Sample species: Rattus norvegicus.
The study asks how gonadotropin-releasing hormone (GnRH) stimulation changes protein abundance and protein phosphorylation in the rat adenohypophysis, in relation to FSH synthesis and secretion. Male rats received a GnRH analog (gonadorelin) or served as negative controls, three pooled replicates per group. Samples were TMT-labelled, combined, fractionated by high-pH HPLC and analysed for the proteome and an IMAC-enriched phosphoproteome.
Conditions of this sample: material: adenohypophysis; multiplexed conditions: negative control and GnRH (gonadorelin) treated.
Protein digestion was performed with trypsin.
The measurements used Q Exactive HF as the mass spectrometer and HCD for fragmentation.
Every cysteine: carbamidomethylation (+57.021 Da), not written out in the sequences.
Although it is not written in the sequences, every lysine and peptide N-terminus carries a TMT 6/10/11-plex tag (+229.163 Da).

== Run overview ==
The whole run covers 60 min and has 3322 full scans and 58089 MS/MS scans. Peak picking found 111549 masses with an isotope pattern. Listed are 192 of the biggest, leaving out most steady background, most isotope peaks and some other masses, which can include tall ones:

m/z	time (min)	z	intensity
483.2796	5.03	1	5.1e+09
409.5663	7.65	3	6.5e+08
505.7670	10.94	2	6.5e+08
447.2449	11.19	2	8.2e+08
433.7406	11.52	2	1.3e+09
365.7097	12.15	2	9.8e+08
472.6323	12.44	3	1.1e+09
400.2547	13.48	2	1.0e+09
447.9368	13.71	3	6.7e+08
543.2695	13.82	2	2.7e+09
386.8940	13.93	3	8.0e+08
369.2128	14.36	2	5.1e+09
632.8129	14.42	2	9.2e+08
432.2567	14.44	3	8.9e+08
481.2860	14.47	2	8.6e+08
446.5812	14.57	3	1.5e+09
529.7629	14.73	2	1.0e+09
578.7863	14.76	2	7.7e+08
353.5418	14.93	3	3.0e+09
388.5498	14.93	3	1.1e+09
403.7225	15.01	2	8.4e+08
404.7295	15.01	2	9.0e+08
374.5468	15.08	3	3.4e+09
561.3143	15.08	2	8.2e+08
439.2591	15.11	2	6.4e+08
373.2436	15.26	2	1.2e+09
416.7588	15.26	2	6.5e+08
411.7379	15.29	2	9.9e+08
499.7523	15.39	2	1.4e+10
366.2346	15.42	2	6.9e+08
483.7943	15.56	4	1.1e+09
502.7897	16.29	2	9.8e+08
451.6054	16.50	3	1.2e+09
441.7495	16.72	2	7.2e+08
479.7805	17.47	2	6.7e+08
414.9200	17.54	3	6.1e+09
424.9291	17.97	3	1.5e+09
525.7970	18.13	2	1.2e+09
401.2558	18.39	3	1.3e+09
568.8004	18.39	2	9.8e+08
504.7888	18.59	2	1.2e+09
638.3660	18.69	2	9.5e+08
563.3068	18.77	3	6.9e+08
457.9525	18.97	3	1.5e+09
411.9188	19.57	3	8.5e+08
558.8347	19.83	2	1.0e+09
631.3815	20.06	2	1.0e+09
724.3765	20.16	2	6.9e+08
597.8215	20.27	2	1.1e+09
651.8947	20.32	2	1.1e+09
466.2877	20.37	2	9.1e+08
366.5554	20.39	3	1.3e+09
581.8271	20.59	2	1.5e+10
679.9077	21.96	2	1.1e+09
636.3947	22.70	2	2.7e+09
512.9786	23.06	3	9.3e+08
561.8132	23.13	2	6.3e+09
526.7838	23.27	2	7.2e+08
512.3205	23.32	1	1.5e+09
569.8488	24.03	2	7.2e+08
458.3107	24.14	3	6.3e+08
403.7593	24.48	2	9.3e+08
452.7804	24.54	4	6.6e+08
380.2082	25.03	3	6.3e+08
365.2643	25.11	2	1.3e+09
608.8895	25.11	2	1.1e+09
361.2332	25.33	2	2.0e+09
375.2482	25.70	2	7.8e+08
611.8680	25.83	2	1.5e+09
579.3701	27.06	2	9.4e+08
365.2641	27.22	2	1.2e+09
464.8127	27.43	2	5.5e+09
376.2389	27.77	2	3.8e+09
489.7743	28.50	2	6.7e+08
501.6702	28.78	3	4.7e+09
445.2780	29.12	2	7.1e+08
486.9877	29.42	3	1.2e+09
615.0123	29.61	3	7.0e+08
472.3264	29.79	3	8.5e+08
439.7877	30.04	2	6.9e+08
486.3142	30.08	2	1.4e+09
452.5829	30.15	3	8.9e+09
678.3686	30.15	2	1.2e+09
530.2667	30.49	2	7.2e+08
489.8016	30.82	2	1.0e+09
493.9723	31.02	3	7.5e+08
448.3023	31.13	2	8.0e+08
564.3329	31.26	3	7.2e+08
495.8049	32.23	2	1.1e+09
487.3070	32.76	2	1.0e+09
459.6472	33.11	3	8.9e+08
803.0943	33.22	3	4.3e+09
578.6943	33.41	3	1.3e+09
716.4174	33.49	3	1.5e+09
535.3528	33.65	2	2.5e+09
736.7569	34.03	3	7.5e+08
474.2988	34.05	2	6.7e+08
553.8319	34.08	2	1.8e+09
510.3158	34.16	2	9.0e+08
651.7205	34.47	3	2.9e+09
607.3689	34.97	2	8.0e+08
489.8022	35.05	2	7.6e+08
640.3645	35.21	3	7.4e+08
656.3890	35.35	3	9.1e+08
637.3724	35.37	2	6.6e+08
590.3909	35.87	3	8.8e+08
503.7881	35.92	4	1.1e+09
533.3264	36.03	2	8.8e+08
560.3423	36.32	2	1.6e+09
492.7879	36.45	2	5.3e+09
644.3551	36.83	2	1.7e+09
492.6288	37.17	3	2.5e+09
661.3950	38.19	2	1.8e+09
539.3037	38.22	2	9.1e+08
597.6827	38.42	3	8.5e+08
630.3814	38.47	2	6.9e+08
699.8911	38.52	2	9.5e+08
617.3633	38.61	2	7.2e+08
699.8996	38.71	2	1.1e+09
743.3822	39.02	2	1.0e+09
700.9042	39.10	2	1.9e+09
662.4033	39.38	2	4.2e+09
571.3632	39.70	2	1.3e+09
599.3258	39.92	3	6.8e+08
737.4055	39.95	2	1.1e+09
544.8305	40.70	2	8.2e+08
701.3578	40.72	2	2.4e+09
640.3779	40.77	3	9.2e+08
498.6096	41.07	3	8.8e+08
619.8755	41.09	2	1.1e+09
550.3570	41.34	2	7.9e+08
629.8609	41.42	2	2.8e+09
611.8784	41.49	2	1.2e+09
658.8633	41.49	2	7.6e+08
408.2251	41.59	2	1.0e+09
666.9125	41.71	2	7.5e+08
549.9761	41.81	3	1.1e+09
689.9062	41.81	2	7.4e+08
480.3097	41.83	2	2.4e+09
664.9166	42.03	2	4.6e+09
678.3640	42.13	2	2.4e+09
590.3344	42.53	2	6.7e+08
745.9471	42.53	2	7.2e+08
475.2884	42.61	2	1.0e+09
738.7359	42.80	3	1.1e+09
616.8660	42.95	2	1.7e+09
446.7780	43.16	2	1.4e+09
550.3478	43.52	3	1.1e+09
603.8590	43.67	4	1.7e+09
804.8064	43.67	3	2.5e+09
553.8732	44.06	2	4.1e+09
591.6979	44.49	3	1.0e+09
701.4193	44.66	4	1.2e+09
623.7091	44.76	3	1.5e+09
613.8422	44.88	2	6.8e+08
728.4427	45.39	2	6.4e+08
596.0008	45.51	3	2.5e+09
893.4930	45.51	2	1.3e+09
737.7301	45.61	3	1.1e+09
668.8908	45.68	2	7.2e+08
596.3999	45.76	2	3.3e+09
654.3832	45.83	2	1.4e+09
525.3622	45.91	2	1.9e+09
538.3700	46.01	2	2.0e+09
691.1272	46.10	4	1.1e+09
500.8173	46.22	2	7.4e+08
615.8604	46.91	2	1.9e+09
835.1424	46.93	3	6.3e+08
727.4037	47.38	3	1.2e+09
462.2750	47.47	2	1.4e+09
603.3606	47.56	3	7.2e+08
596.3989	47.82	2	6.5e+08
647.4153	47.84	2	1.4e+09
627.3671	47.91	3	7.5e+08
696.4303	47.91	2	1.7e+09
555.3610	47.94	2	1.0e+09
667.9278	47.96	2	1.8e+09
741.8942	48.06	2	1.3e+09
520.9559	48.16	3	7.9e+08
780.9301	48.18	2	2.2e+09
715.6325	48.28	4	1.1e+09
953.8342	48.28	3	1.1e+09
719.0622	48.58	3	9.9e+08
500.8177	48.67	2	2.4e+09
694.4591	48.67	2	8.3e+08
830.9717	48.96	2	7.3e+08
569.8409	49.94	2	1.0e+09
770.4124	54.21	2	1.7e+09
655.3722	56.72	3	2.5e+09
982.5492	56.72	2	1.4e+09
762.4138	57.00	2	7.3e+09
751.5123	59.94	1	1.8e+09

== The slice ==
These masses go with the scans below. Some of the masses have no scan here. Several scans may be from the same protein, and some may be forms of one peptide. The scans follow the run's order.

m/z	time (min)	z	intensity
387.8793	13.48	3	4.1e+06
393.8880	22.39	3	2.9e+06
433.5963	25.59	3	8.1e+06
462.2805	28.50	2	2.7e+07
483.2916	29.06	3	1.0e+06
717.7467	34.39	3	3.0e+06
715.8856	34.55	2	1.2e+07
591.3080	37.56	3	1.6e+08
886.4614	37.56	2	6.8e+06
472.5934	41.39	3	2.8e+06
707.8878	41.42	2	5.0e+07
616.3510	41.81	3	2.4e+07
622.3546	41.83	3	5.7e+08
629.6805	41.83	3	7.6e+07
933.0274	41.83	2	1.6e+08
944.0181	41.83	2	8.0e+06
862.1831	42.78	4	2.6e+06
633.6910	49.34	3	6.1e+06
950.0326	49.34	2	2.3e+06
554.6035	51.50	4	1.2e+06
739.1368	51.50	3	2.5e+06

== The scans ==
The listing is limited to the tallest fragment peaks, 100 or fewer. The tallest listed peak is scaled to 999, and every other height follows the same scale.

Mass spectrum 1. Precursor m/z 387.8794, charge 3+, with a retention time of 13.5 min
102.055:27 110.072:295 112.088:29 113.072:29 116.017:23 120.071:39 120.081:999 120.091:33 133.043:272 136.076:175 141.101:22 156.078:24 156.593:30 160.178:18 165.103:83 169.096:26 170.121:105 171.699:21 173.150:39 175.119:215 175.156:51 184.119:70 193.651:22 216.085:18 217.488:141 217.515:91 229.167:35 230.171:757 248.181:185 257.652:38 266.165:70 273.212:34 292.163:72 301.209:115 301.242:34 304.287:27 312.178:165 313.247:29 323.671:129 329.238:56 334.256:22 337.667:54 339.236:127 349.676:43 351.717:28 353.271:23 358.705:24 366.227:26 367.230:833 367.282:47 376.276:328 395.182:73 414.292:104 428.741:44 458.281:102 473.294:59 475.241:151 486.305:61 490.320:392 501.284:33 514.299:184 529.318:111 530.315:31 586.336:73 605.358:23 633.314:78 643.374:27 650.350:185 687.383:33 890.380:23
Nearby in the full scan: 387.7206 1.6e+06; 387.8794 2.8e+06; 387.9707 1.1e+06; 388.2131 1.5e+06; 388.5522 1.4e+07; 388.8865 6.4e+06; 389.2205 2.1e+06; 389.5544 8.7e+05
Possible identities:
1. AIN[Deamidated]GTYHR (confidence 99%)
Protein: LETM1 domain containing 1 (Letmd1, B0K026)
Peak labels: imm H (110.072), imm R-NH3 (112.088), imm Y (136.076), y(2)++ (156.593), y(1)+ (175.119), cleaved tag (230.171), a(1)+ (273.212), b(1)+ (301.209), y(2)+ (312.178), b(2)+ (414.292), y(3)+ (475.241), b(3)+ (529.318), b(4)+ (586.336), y(5)+ (633.314), b(5)+ (687.383)

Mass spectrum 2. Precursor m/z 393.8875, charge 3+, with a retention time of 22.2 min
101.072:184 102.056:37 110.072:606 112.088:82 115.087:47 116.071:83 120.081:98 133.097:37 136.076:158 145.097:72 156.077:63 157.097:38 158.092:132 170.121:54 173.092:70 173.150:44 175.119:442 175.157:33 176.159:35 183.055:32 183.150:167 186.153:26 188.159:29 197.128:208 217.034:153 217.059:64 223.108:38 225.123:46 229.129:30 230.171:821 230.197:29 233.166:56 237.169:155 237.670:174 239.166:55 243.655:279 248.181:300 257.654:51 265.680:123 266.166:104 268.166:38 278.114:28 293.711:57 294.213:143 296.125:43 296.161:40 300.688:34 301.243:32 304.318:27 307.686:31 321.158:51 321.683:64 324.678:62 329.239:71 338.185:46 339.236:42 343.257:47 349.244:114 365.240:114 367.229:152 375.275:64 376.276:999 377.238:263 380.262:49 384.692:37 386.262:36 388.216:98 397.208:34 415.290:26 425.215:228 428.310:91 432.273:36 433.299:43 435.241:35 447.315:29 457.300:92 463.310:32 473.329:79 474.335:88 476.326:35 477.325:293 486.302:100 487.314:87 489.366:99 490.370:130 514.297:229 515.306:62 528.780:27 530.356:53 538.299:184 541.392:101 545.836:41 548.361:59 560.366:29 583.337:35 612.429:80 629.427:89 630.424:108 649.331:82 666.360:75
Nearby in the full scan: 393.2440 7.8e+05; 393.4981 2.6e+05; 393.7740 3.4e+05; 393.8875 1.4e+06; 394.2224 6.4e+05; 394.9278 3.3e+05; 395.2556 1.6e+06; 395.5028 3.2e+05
Possible identities:
1. FHQLSYR (confidence 99%)
Protein: LETM1 domain containing 1 (Letmd1, B0K026)
Peak labels: imm Q (101.072), imm H (110.072), imm R-NH3 (112.088), imm F (120.081), imm Y (136.076), y(1)-NH3+ (158.092), y(1)+ (175.119), cleaved tag (230.171), b(2)++ (257.654), y(2)-NH3+ (321.158), b(3)++ (321.683), y(5)-H2O++ (324.678), y(2)+ (338.185), a(1)+ (349.244), b(1)+ (377.238), precursor-NH3+++ (388.216), y(3)+ (425.215), a(2)+ (486.302), b(2)+ (514.297), y(4)+ (538.299), y(5)-NH3+ (649.331), y(5)+ (666.360)

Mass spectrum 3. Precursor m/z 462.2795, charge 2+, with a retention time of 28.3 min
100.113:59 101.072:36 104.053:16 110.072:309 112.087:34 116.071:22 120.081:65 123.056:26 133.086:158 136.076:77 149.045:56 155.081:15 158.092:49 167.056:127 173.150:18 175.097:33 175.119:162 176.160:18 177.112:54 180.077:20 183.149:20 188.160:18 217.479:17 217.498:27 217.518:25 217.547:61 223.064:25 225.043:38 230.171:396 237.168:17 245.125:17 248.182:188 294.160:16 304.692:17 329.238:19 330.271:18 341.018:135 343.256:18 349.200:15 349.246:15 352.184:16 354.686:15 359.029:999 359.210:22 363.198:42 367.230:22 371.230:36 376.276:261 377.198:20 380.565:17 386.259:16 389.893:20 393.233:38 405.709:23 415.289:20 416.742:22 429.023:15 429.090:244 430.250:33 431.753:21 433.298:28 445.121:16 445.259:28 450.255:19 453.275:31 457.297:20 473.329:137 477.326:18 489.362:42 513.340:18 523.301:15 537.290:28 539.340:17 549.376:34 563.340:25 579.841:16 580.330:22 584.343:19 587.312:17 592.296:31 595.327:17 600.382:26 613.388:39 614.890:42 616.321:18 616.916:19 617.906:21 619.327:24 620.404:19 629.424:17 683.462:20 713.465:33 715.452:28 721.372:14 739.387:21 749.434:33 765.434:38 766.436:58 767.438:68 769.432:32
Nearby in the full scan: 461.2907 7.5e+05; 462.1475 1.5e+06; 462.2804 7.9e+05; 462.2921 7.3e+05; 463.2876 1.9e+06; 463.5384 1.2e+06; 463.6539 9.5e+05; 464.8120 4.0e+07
Possible identities: unassigned

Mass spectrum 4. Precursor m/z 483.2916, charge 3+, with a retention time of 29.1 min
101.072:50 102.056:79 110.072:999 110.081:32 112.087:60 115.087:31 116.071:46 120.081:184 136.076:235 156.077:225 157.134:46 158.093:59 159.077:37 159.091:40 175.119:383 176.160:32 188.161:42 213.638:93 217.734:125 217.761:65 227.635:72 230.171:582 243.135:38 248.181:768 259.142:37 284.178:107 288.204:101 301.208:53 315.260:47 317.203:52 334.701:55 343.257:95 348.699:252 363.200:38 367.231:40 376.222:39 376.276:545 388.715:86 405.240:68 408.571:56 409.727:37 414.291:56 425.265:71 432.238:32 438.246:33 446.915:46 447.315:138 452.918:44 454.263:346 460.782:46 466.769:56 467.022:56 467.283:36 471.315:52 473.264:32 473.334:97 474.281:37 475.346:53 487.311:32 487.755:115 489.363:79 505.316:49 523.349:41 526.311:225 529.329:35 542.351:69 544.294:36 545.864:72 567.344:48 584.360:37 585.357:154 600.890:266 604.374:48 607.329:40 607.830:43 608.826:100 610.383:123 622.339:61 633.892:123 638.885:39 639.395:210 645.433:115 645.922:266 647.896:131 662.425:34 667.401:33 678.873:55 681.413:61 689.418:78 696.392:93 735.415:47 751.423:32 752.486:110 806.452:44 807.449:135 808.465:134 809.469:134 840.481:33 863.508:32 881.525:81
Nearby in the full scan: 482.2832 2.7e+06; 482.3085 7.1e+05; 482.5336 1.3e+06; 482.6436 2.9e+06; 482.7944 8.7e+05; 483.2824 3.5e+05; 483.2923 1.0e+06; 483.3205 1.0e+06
Possible identities:
1. SHLEIITHLR (confidence 99%)
Protein: LETM1 domain containing 1 (Letmd1, B0K026)
Peak labels: imm E (102.056), imm H (110.072), imm R-NH3 (112.087), y(1)-NH3+ (158.093), y(1)+ (175.119), b(2)++ (227.635), cleaved tag (230.171), b(3)++ (284.178), y(2)+ (288.204), b(1)+ (317.203), b(4)++ (348.699), b(5)++ (405.240), y(3)+ (425.265), b(2)+ (454.263), y(4)+ (526.311), b(3)+ (567.344), y(5)+ (639.395), b(4)+ (696.392), y(6)+ (752.486), b(5)+ (809.469), y(7)-H2O+ (863.508), y(7)+ (881.525)

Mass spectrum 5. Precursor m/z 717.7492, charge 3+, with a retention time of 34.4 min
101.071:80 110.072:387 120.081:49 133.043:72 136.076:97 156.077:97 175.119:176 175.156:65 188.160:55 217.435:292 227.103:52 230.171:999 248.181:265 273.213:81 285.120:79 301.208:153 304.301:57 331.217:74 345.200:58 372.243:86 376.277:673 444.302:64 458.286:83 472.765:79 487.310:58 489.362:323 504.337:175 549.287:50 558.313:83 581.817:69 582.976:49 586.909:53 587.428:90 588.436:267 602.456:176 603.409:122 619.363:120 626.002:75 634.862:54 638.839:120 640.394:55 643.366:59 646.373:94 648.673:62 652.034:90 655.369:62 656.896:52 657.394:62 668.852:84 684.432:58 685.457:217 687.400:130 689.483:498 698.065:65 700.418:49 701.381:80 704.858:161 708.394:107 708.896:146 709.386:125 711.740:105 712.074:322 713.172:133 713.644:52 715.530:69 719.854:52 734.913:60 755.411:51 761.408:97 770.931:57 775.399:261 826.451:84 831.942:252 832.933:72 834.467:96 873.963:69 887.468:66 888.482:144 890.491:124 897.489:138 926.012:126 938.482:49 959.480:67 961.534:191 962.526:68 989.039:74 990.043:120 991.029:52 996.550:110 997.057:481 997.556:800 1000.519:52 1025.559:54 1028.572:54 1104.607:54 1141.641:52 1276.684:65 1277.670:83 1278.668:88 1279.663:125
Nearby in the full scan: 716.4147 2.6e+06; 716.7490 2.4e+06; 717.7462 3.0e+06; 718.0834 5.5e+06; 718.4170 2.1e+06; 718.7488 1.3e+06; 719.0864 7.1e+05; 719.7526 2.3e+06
Possible identities:
1. AAGEKSCNCLLLK (confidence 99%)
Protein: Alpha-enolase (Eno1, P04764)
Peak labels: imm C(cam) (133.043), cleaved tag (230.171), a(1)+ (273.213), b(1)+ (301.208), b(2)+ (372.243), y(1)+ (376.277), b(5)++ (458.286), y(2)+ (489.362), b(4)+ (558.313), b(7)++ (581.817), b(8)++ (638.839), precursor-H2O+++ (711.740), precursor-NH3+++ (712.074), y(4)+ (715.530), b(10)++ (775.399), b(11)++ (831.942), b(12)++ (888.482), y(11)++ (890.491), y(12)++ (926.012), b(8)+ (1276.684)

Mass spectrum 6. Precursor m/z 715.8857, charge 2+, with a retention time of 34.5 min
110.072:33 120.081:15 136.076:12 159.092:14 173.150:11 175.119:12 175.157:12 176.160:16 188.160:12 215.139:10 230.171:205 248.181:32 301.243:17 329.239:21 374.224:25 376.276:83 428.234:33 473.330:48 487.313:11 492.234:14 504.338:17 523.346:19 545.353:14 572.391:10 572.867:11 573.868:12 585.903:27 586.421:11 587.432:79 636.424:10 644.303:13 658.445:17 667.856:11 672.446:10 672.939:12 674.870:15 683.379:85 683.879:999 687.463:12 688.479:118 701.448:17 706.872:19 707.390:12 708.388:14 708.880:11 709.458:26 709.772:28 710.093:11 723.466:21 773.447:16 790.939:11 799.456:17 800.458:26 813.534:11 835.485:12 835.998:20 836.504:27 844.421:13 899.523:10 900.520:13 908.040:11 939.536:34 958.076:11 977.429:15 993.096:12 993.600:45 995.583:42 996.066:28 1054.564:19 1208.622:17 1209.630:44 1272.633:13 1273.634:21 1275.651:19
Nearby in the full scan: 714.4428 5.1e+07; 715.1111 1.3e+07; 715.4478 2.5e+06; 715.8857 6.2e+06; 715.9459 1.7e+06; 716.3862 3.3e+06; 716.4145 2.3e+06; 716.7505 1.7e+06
Possible identities:
1. M[Oxidation]DSESLFK (confidence 90%)
Protein: Mannose-1-phosphate guanylyltransferase regulatory subunit alpha (Gmppa, Q5XIC1)
Peak labels: imm F (120.081), cleaved tag (230.171), y(1)+ (376.276), b(2)-CH4SO+ (428.234), b(2)+ (492.234), y(2)+ (523.346), y(3)+ (636.424), y(4)+ (723.466), y(5)-NH3+ (835.485), b(6)-CH4SO+ (844.421), y(6)+ (939.536), y(7)+ (1054.564)

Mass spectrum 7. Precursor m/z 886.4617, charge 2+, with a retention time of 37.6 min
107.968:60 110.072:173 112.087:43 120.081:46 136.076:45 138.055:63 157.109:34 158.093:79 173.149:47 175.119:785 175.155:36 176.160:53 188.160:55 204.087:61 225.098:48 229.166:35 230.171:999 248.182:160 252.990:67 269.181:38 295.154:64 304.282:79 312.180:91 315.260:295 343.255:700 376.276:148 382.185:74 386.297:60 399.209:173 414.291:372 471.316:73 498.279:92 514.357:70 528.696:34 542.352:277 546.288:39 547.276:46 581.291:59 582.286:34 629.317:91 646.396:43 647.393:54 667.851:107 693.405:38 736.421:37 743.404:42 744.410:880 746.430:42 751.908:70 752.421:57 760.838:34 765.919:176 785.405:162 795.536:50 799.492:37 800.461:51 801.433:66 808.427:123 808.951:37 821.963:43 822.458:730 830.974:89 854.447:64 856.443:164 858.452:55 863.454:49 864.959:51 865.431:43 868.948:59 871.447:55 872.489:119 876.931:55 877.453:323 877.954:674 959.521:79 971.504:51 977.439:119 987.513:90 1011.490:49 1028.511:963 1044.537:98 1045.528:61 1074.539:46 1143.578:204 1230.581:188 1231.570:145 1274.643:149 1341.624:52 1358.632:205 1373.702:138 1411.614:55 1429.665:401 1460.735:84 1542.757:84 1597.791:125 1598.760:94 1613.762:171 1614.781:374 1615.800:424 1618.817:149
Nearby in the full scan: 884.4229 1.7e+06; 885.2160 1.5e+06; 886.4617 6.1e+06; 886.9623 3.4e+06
Possible identities:
1. LAQSN[Deamidated]GWGVMVSHR (confidence 99%)
Protein: Alpha-enolase (Eno1, P04764) (or a close relative)
Peak labels: imm H (110.072), imm R-NH3 (112.087), y(1)-H2O+ (157.109), y(1)-NH3+ (158.093), y(1)+ (175.119), int. SH (225.098), cleaved tag (230.171), y(2)-NH3+ (295.154), y(2)+ (312.180), a(1)+ (315.260), b(1)+ (343.255), y(3)-NH3+ (382.185), a(2)+ (386.297), y(3)+ (399.209), b(2)+ (414.291), y(4)+ (498.279), a(3)+ (514.357), b(3)+ (542.352), y(5)+ (629.317), b(5)+ (744.410), y(7)+ (785.405), b(6)+ (801.433), precursor-H2O++ (877.453), precursor-NH3++ (877.954), a(7)+ (959.521), y(8)+ (971.504), b(7)+ (987.513), y(9)-NH3+ (1011.490), y(9)+ (1028.511), b(8)+ (1044.537), y(11)+ (1230.581), b(10)+ (1274.643), y(12)-NH3+ (1341.624), y(12)+ (1358.632), b(11)+ (1373.702), y(13)+ (1429.665), b(12)+ (1460.735), b(13)+ (1597.791)

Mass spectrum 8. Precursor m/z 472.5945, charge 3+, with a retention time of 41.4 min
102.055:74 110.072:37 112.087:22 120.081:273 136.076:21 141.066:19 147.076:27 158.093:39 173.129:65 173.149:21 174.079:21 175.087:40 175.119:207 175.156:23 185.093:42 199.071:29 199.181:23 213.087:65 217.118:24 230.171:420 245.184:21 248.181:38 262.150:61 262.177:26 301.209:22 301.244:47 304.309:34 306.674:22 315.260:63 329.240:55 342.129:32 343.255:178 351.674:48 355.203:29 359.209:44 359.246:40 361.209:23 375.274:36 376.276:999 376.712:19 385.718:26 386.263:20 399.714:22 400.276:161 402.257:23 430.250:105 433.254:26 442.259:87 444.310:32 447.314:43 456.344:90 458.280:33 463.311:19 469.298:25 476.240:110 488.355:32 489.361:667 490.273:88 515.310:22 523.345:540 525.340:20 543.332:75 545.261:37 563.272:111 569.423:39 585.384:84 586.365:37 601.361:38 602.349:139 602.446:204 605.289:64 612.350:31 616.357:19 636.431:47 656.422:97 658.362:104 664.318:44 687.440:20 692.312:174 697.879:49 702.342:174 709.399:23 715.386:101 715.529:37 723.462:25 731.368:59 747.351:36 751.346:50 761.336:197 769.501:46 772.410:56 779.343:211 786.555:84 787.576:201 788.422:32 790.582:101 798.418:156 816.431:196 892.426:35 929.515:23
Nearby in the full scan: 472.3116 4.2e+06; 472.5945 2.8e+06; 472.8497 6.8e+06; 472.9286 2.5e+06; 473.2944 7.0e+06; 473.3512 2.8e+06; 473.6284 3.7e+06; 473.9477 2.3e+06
Possible identities:
1. MDSESLFK at M+1 (confidence 99%)
Protein: Mannose-1-phosphate guanylyltransferase regulatory subunit alpha (Gmppa, Q5XIC1)
Peak labels: imm E (102.055), imm F (120.081), cleaved tag (230.171), y(2)++ (262.177), y(1)-NH3+ (359.246), b(1)+ (361.209), y(1)+ (376.276), b(2)+ (476.240), y(2)+ (523.345), b(3)-H2O+ (545.261), b(3)+ (563.272), y(3)+ (636.431), a(4)+ (664.318), b(4)+ (692.312), y(4)+ (723.462), a(5)+ (751.346), b(5)-H2O+ (761.336), b(5)+ (779.343), b(6)+ (892.426)

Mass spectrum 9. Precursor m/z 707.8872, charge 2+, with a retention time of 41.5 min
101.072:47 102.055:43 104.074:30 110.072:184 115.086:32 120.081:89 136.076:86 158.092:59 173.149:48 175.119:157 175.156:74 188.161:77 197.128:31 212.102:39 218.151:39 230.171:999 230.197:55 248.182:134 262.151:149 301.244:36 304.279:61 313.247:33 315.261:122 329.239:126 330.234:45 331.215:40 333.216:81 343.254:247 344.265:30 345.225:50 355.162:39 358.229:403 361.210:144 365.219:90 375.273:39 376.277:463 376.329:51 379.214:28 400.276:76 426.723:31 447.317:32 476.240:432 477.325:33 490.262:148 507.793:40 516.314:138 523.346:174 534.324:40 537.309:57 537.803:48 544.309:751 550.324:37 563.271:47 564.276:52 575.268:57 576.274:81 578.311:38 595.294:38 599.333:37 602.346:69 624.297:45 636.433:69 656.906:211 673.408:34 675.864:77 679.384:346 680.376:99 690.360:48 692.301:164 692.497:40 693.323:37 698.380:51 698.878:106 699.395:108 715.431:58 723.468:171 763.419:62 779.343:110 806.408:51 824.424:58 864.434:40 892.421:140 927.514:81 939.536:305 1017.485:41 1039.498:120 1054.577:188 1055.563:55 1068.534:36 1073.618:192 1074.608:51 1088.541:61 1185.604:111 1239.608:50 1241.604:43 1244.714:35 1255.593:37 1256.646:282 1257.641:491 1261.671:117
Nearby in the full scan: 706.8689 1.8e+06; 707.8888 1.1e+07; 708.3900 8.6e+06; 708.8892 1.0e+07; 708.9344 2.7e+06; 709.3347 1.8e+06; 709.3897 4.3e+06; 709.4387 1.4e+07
Against scan 6, this peptide measures about 16.00 Da lighter. Recurring here: scan 6's y(1)+, y(2)+, y(3)+, y(4)+, y(6)+ and y(7)+. Moved by the same mass: scan 6's b(2)+ to 476.240.
Possible identities:
1. MDSESLFK (confidence 99%)
Protein: Mannose-1-phosphate guanylyltransferase regulatory subunit alpha (Gmppa, Q5XIC1)
Peak labels: imm E (102.055), imm F (120.081), cleaved tag (230.171), a(1)+ (333.216), b(1)+ (361.210), y(1)+ (376.277), b(2)+ (476.240), y(2)+ (523.346), b(3)+ (563.271), y(3)+ (636.433), b(4)+ (692.301), precursor-H2O++ (698.878), y(4)+ (723.468), b(5)+ (779.343), a(6)+ (864.434), b(6)+ (892.421), y(6)+ (939.536), b(7)+ (1039.498), y(7)+ (1054.577)

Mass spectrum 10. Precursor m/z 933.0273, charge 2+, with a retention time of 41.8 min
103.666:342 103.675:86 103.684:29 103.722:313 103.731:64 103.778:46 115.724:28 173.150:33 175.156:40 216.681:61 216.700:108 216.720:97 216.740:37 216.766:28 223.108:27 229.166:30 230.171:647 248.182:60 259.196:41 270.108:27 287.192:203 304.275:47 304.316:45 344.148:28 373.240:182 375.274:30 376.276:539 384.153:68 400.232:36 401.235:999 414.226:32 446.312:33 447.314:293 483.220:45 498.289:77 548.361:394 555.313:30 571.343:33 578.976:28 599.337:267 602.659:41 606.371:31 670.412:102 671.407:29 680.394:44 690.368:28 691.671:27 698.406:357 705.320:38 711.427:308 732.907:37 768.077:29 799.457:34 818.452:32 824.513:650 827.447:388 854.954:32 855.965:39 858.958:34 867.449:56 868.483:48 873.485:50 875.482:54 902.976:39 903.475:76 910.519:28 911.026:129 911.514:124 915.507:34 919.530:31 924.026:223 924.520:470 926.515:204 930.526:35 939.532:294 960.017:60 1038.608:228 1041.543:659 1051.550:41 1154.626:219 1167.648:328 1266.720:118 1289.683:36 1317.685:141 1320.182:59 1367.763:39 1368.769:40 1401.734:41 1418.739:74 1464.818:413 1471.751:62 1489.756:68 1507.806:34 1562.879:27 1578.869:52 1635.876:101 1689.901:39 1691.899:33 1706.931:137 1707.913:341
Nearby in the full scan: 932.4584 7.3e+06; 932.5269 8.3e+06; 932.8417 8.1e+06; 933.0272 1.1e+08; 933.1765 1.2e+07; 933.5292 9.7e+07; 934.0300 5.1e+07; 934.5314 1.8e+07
Possible identities:
1. GNPTVEVDLYTAK (confidence 99%)
Protein: Alpha-enolase (Eno1, P04764)
Peak labels: cleaved tag (230.171), a(1)+ (259.196), b(1)+ (287.192), int. EVD (344.148), a(2)+ (373.240), y(1)+ (376.276), b(2)+ (401.235), y(2)+ (447.314), b(3)+ (498.289), y(3)+ (548.361), a(4)+ (571.343), b(4)+ (599.337), a(5)+ (670.412), b(5)-H2O+ (680.394), b(5)+ (698.406), y(4)+ (711.427), y(11)++ (732.907), a(6)+ (799.457), y(5)+ (824.513), b(6)+ (827.447), precursor-H2O++ (924.026), precursor-NH3++ (924.520), b(7)+ (926.515), y(6)+ (939.532), y(7)+ (1038.608), b(8)+ (1041.543), b(9)+ (1154.626), y(8)+ (1167.648), y(9)+ (1266.720), b(10)+ (1317.685), y(10)+ (1367.763), y(10)+ iso1 (1368.769), b(11)+ (1418.739), y(11)+ (1464.818), y(12)+ (1578.869)

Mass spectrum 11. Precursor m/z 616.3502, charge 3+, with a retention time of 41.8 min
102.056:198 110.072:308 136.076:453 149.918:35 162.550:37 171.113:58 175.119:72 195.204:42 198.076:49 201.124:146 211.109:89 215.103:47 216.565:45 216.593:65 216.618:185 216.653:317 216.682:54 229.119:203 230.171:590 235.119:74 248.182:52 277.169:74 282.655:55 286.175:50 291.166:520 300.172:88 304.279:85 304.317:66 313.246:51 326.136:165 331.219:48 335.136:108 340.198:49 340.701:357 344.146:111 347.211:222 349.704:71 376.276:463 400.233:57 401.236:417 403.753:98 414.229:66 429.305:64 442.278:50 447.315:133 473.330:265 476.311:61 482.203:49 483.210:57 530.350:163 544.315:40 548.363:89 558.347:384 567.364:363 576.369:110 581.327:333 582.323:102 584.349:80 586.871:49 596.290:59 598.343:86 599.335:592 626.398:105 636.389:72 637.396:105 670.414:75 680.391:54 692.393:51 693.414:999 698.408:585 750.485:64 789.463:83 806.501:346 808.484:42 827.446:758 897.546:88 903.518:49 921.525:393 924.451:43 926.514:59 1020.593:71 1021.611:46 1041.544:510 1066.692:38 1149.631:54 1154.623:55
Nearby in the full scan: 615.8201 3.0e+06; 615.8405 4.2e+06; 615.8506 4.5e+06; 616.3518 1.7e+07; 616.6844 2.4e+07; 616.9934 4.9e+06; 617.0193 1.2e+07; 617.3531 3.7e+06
Against scan 10, this peptide measures about 18.01 Da lighter. The peaks in common include that scan's b(4)+, b(5)+, b(6)+, b(7)+, b(8)+, b(9)+, y(1)+ and y(2)+. Moved by the same mass: that scan's y(3)+ to 530.350, y(4)+ to 693.414, y(5)+ to 806.501, y(6)+ to 921.525, y(7)+ to 1020.593.
Possible identities:
1. GNPTVEVDLYT[Dehydrated]AK (confidence 90%)
Protein: Alpha-enolase (Eno1, P04764)
Peak labels: imm E (102.056), imm Y (136.076), int. TV (201.124), int. VE-H2O (211.109), int. VD (215.103), int. VE (229.119), cleaved tag (230.171), int. EVD-H2O (326.136), int. EVD (344.146), y(4)++ (347.211), y(1)+ (376.276), b(2)+ (401.236), y(5)++ (403.753), y(2)-H2O+ (429.305), y(2)+ (447.315), y(3)+ (530.350), b(4)-H2O+ (581.327), b(4)+ (599.335), a(5)+ (670.414), b(5)-H2O+ (680.391), y(4)+ (693.414), b(5)+ (698.408), y(5)+ (806.501), b(6)+ (827.446), y(6)-H2O+ (903.518), y(6)+ (921.525), b(7)+ (926.514), y(7)+ (1020.593), b(8)+ (1041.544), y(8)+ (1149.631), b(9)+ (1154.623)

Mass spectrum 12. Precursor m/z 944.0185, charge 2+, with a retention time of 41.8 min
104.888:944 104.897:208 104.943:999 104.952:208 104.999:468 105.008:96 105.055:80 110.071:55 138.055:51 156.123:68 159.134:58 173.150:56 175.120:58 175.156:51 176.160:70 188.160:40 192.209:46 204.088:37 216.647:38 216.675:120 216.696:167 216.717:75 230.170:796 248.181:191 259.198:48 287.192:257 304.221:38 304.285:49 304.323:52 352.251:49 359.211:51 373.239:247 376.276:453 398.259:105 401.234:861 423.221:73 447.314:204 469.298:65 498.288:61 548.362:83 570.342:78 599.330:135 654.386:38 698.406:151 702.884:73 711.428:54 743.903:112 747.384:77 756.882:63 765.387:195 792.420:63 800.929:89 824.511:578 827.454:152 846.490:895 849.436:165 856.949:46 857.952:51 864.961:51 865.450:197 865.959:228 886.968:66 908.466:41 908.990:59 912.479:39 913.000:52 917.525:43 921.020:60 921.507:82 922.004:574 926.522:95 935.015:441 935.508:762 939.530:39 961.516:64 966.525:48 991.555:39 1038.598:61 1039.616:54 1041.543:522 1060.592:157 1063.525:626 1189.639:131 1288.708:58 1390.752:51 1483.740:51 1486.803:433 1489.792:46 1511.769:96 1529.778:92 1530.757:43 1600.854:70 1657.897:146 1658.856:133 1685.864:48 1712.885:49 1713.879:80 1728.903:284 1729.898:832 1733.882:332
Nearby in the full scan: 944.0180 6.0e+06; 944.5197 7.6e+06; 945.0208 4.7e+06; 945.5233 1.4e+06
Against scan 10, the neutral mass is about 21.98 Da heavier. Shared peaks include that scan's b(5)+, b(6)+, b(7)+, y(1)+, y(2)+, y(3)+, y(4)+ and y(5)+. Moved by the same mass: that scan's b(8)+ to 1063.525, y(6)+ to 961.516, y(7)+ to 1060.592, y(8)+ to 1189.639, y(9)+ to 1288.708.
Possible identities:
1. GNPTVEVDLYTAK with a sodium ion in place of a proton (+21.982 Da); the site is not settled (confidence 90%)
Protein: Alpha-enolase (Eno1, P04764)
Peak labels: cleaved tag (230.170), a(1)+ (259.198), b(1)+ (287.192), a(2)+ (373.239), y(1)+ (376.276), b(2)+ (401.234), y(2)+ (447.314), b(3)+ (498.288), y(3)+ (548.362), b(4)+ (599.330), b(5)+ (698.406), y(4)+ (711.428), y(11)++ (743.903), y(12)-NH3++ (792.420), y(12)++ (800.929), y(5)+ (824.511), b(6)+ (827.454), b(7)+ (926.522), precursor-H2O++ (935.015), precursor-NH3++ (935.508), y(6)+ (961.516), y(7)+ (1060.592), b(8)+ (1063.525), y(8)+ (1189.639), y(9)+ (1288.708), y(11)+ (1486.803), b(12)+ (1511.769), y(12)+ (1600.854)

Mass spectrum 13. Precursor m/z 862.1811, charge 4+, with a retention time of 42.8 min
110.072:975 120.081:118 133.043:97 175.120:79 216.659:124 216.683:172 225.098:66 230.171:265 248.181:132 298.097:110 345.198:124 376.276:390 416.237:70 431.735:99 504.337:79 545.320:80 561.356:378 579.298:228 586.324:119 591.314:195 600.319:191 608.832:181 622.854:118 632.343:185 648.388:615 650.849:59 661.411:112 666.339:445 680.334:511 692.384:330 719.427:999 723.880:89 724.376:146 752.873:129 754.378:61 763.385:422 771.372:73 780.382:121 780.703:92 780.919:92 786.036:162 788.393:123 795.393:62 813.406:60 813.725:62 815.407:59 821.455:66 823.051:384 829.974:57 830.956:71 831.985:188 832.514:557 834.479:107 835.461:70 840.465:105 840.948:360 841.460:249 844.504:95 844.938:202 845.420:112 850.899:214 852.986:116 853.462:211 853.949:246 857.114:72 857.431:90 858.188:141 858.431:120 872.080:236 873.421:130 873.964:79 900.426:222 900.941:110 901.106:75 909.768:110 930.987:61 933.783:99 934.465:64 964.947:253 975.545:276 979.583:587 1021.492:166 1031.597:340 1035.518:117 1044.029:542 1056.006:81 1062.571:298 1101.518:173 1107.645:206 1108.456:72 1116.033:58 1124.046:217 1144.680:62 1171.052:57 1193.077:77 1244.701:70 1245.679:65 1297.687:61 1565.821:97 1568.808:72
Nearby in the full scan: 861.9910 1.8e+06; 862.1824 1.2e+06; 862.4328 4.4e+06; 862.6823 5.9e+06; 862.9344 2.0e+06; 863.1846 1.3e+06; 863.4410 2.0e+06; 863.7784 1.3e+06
Possible identities:
1. ATTEMVLSHCPEDVELCHQFIASGQK (confidence 99%)
Protein: Asparaginyl-tRNA synthetase (Nars2, A0A8I6A5J1)
Peak labels: imm H (110.072), imm F (120.081), imm C(cam) (133.043), int. SH (225.098), cleaved tag (230.171), int. HC (298.097), y(1)+ (376.276), y(2)+ (504.337), y(8)-H2O++ (545.320), y(3)+ (561.356), b(9)-H2O++ (591.314), b(9)++ (600.319), y(9)++ (622.854), b(4)+ (632.343), y(4)+ (648.388), b(10)++ (680.334), y(5)+ (719.427), b(5)+ (763.385), y(18)+++ (795.393), y(12)-NH3++ (815.407), b(19)+++ (823.051), y(6)+ (832.514), b(13)++ (850.899), b(20)+++ (872.080), b(14)++ (900.426), b(21)+++ (909.768), y(14)++ (930.987), b(15)++ (964.947), b(7)+ (975.545), y(7)+ (979.583), b(16)++ (1021.492), y(16)-NH3++ (1035.518), y(16)++ (1044.029), b(8)+ (1062.571), b(17)++ (1101.518), y(8)+ (1107.645), y(17)++ (1124.046), y(9)+ (1244.701)

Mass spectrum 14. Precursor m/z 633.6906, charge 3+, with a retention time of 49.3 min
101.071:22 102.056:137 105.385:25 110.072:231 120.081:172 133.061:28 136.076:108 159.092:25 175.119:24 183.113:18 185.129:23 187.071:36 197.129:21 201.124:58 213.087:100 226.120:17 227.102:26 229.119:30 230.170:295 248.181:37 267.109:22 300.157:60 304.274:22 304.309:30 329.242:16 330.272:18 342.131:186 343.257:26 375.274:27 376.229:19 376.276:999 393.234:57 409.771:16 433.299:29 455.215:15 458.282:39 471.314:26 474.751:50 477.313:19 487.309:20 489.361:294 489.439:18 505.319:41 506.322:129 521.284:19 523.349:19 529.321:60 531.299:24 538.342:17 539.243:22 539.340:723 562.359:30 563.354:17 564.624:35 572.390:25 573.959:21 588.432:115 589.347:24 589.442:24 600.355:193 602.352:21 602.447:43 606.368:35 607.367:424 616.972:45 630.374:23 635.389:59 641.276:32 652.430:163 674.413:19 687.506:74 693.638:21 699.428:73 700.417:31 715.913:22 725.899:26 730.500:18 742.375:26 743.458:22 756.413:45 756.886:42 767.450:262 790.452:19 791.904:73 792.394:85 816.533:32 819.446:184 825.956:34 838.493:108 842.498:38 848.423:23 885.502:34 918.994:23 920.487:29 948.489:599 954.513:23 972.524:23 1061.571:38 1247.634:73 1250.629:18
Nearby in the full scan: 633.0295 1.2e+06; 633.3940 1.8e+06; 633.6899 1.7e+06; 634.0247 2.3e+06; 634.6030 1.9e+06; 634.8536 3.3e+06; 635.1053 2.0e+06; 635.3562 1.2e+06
Possible identities:
1. YITPDQ[Deamidated]LADLYK (confidence 99%)
Protein: Alpha-enolase (Eno1, P04764)
Peak labels: imm Y (136.076), int. LA (185.129), int. AD (187.071), int. DL-CO (201.124), int. PD (213.087), int. DL (229.119), cleaved tag (230.170), int. LAD (300.157), int. PDQ[Deamidated] (342.131), y(1)+ (376.276), b(1)+ (393.234), int. PDQ[Deamidated]L (455.215), b(2)+ (506.322), y(2)+ (539.340), b(3)+ (607.367), int. PDQ[Deamidated]LAD (641.276), y(3)+ (652.430), y(4)+ (767.450), b(5)+ (819.446), y(5)+ (838.493), b(6)+ (948.489), b(7)+ (1061.571), b(9)+ (1247.634)

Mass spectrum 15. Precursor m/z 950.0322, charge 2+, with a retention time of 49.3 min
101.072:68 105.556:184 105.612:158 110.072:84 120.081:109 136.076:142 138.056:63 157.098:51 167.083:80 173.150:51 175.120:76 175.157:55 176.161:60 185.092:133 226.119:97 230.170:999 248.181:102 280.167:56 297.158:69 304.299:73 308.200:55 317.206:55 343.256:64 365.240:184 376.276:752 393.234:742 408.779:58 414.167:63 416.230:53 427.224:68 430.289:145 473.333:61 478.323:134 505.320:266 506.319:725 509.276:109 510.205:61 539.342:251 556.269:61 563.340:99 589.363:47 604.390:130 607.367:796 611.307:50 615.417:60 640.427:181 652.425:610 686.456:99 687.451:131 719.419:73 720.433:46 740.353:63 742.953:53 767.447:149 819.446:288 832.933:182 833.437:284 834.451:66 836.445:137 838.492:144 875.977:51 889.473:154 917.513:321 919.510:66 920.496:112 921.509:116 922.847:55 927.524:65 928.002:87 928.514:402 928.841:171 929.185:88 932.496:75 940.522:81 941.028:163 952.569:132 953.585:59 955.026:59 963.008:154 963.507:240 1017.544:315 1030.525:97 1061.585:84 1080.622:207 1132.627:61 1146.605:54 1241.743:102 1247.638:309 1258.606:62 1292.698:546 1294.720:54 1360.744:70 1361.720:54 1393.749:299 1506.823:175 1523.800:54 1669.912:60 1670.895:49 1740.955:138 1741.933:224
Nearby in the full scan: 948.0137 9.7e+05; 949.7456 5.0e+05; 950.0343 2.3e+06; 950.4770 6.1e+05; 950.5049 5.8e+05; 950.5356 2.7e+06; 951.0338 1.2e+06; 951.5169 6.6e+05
Same neutral mass as scan 14, at another charge and at about the same time. The peaks in common include scan 14's b(5)+, b(7)+, b(9)+, y(1)+, y(2)+, y(3)+, y(4)+ and y(5)+.
Possible identities:
1. YITPDQ[Deamidated]LADLYK (confidence 90%)
Protein: Alpha-enolase (Eno1, P04764)
Peak labels: imm Y (136.076), cleaved tag (230.170), a(1)+ (365.240), y(1)+ (376.276), b(1)+ (393.234), int. ITPD (427.224), a(2)+ (478.323), b(2)+ (506.319), y(2)+ (539.342), b(3)-H2O+ (589.363), b(3)+ (607.367), y(3)+ (652.425), y(4)+ (767.447), b(5)+ (819.446), y(5)+ (838.492), precursor-H2O++ (941.028), b(7)+ (1061.585), y(7)+ (1080.622), b(8)+ (1132.627), b(9)+ (1247.638), y(9)+ (1292.698), b(10)+ (1360.744), y(10)+ (1393.749), y(11)+ (1506.823), b(11)+ (1523.800)

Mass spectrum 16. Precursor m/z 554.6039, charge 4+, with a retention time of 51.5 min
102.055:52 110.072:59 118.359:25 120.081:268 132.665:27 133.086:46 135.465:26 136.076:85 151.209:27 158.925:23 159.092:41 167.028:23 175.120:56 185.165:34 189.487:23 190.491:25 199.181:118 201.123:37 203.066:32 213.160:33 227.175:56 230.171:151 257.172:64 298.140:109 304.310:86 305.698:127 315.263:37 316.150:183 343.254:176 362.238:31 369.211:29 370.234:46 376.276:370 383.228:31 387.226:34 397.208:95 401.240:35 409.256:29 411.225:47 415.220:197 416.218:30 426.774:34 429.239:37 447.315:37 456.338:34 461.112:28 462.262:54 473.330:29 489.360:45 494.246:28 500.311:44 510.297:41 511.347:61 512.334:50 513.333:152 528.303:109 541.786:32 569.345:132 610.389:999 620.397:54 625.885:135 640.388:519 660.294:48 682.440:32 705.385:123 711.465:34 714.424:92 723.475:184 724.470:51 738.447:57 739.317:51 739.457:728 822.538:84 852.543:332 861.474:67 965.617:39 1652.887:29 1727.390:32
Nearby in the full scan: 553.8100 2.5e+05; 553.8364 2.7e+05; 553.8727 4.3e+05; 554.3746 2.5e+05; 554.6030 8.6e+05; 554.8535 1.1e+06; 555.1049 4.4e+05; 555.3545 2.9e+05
Possible identities:
1. IPAEVLILN[Deamidated]SIVLPHK (confidence 85%)
Protein: Mannose-1-phosphate guanylyltransferase regulatory subunit alpha (Gmppa, Q5XIC1)
Peak labels: imm E (102.055), imm H (110.072), int. VL-CO (185.165), int. LI-CO (199.181), int. SI (201.123), int. N[Deamidated]S (203.066), int. VL (213.160), int. LI (227.175), cleaved tag (230.171), y(2)++ (257.172), int. PAE (298.140), y(3)++ (305.698), a(1)+ (315.263), int. LN[Deamidated]S (316.150), b(1)+ (343.254), y(4)++ (362.238), y(1)+ (376.276), int. PAEV (397.208), int. N[Deamidated]SIV (415.220), int. ILN[Deamidated]S (429.239), int. PAEVL (510.297), b(3)+ (511.347), y(2)+ (513.333), y(8)++ (569.345), y(3)+ (610.389), y(9)++ (625.885), b(4)+ (640.388), y(10)++ (682.440), a(5)+ (711.465), y(4)+ (723.475), b(5)+ (739.457), y(5)+ (822.538), b(6)+ (852.543), b(7)+ (965.617)

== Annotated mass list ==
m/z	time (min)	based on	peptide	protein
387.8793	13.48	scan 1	AIN[Deamidated]GTYHR	Letmd1
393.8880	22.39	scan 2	FHQLSYR	Letmd1
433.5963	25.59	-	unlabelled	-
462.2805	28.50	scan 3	unlabelled	-
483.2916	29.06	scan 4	SHLEIITHLR	Letmd1
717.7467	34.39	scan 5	AAGEKSCNCLLLK	Eno1
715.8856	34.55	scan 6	M[Oxidation]DSESLFK	Gmppa
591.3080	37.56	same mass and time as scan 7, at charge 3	LAQSN[Deamidated]GWGVMVSHR	Eno1 (or a close relative)
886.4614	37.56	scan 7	LAQSN[Deamidated]GWGVMVSHR	Eno1 (or a close relative)
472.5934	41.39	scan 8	MDSESLFK at M+1	Gmppa
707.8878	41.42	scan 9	MDSESLFK	Gmppa
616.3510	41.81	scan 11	GNPTVEVDLYT[Dehydrated]AK	Eno1
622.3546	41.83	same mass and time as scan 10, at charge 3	GNPTVEVDLYTAK	Eno1
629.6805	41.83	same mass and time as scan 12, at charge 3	GNPTVEVDLYTAK + a sodium ion in place of a proton (+21.982 Da) (site open)	Eno1
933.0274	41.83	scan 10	GNPTVEVDLYTAK	Eno1
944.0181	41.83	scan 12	GNPTVEVDLYTAK plus a sodium ion in place of a proton (+21.982 Da), site not determined	Eno1
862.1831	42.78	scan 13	ATTEMVLSHCPEDVELCHQFIASGQK	Nars2
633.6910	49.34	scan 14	YITPDQ[Deamidated]LADLYK	Eno1
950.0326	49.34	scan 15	YITPDQ[Deamidated]LADLYK	Eno1
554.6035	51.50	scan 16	IPAEVLILN[Deamidated]SIVLPHK	Gmppa
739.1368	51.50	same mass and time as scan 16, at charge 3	IPAEVLILN[Deamidated]SIVLPHK	Gmppa

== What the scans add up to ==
- Scans 1, 2 and 4: 3 peptides of LETM1 domain containing 1 (Letmd1, B0K026). These scans cover residues 66-73, 117-123 and 190-199 of its 371 residues.
- Scans 5, 7, 10, 11, 12, 14 and 15: 4 peptides of Alpha-enolase (Eno1, P04764). These scans cover residues 16-28, 270-281, 331-343 and 359-372 of its 434 residues. 1 of the peptides could also come from a close relative.
- Scans 6, 8, 9 and 16: 2 peptides of Mannose-1-phosphate guanylyltransferase regulatory subunit alpha (Gmppa, Q5XIC1). These scans cover residues 369-376 and 393-408 of its 420 residues.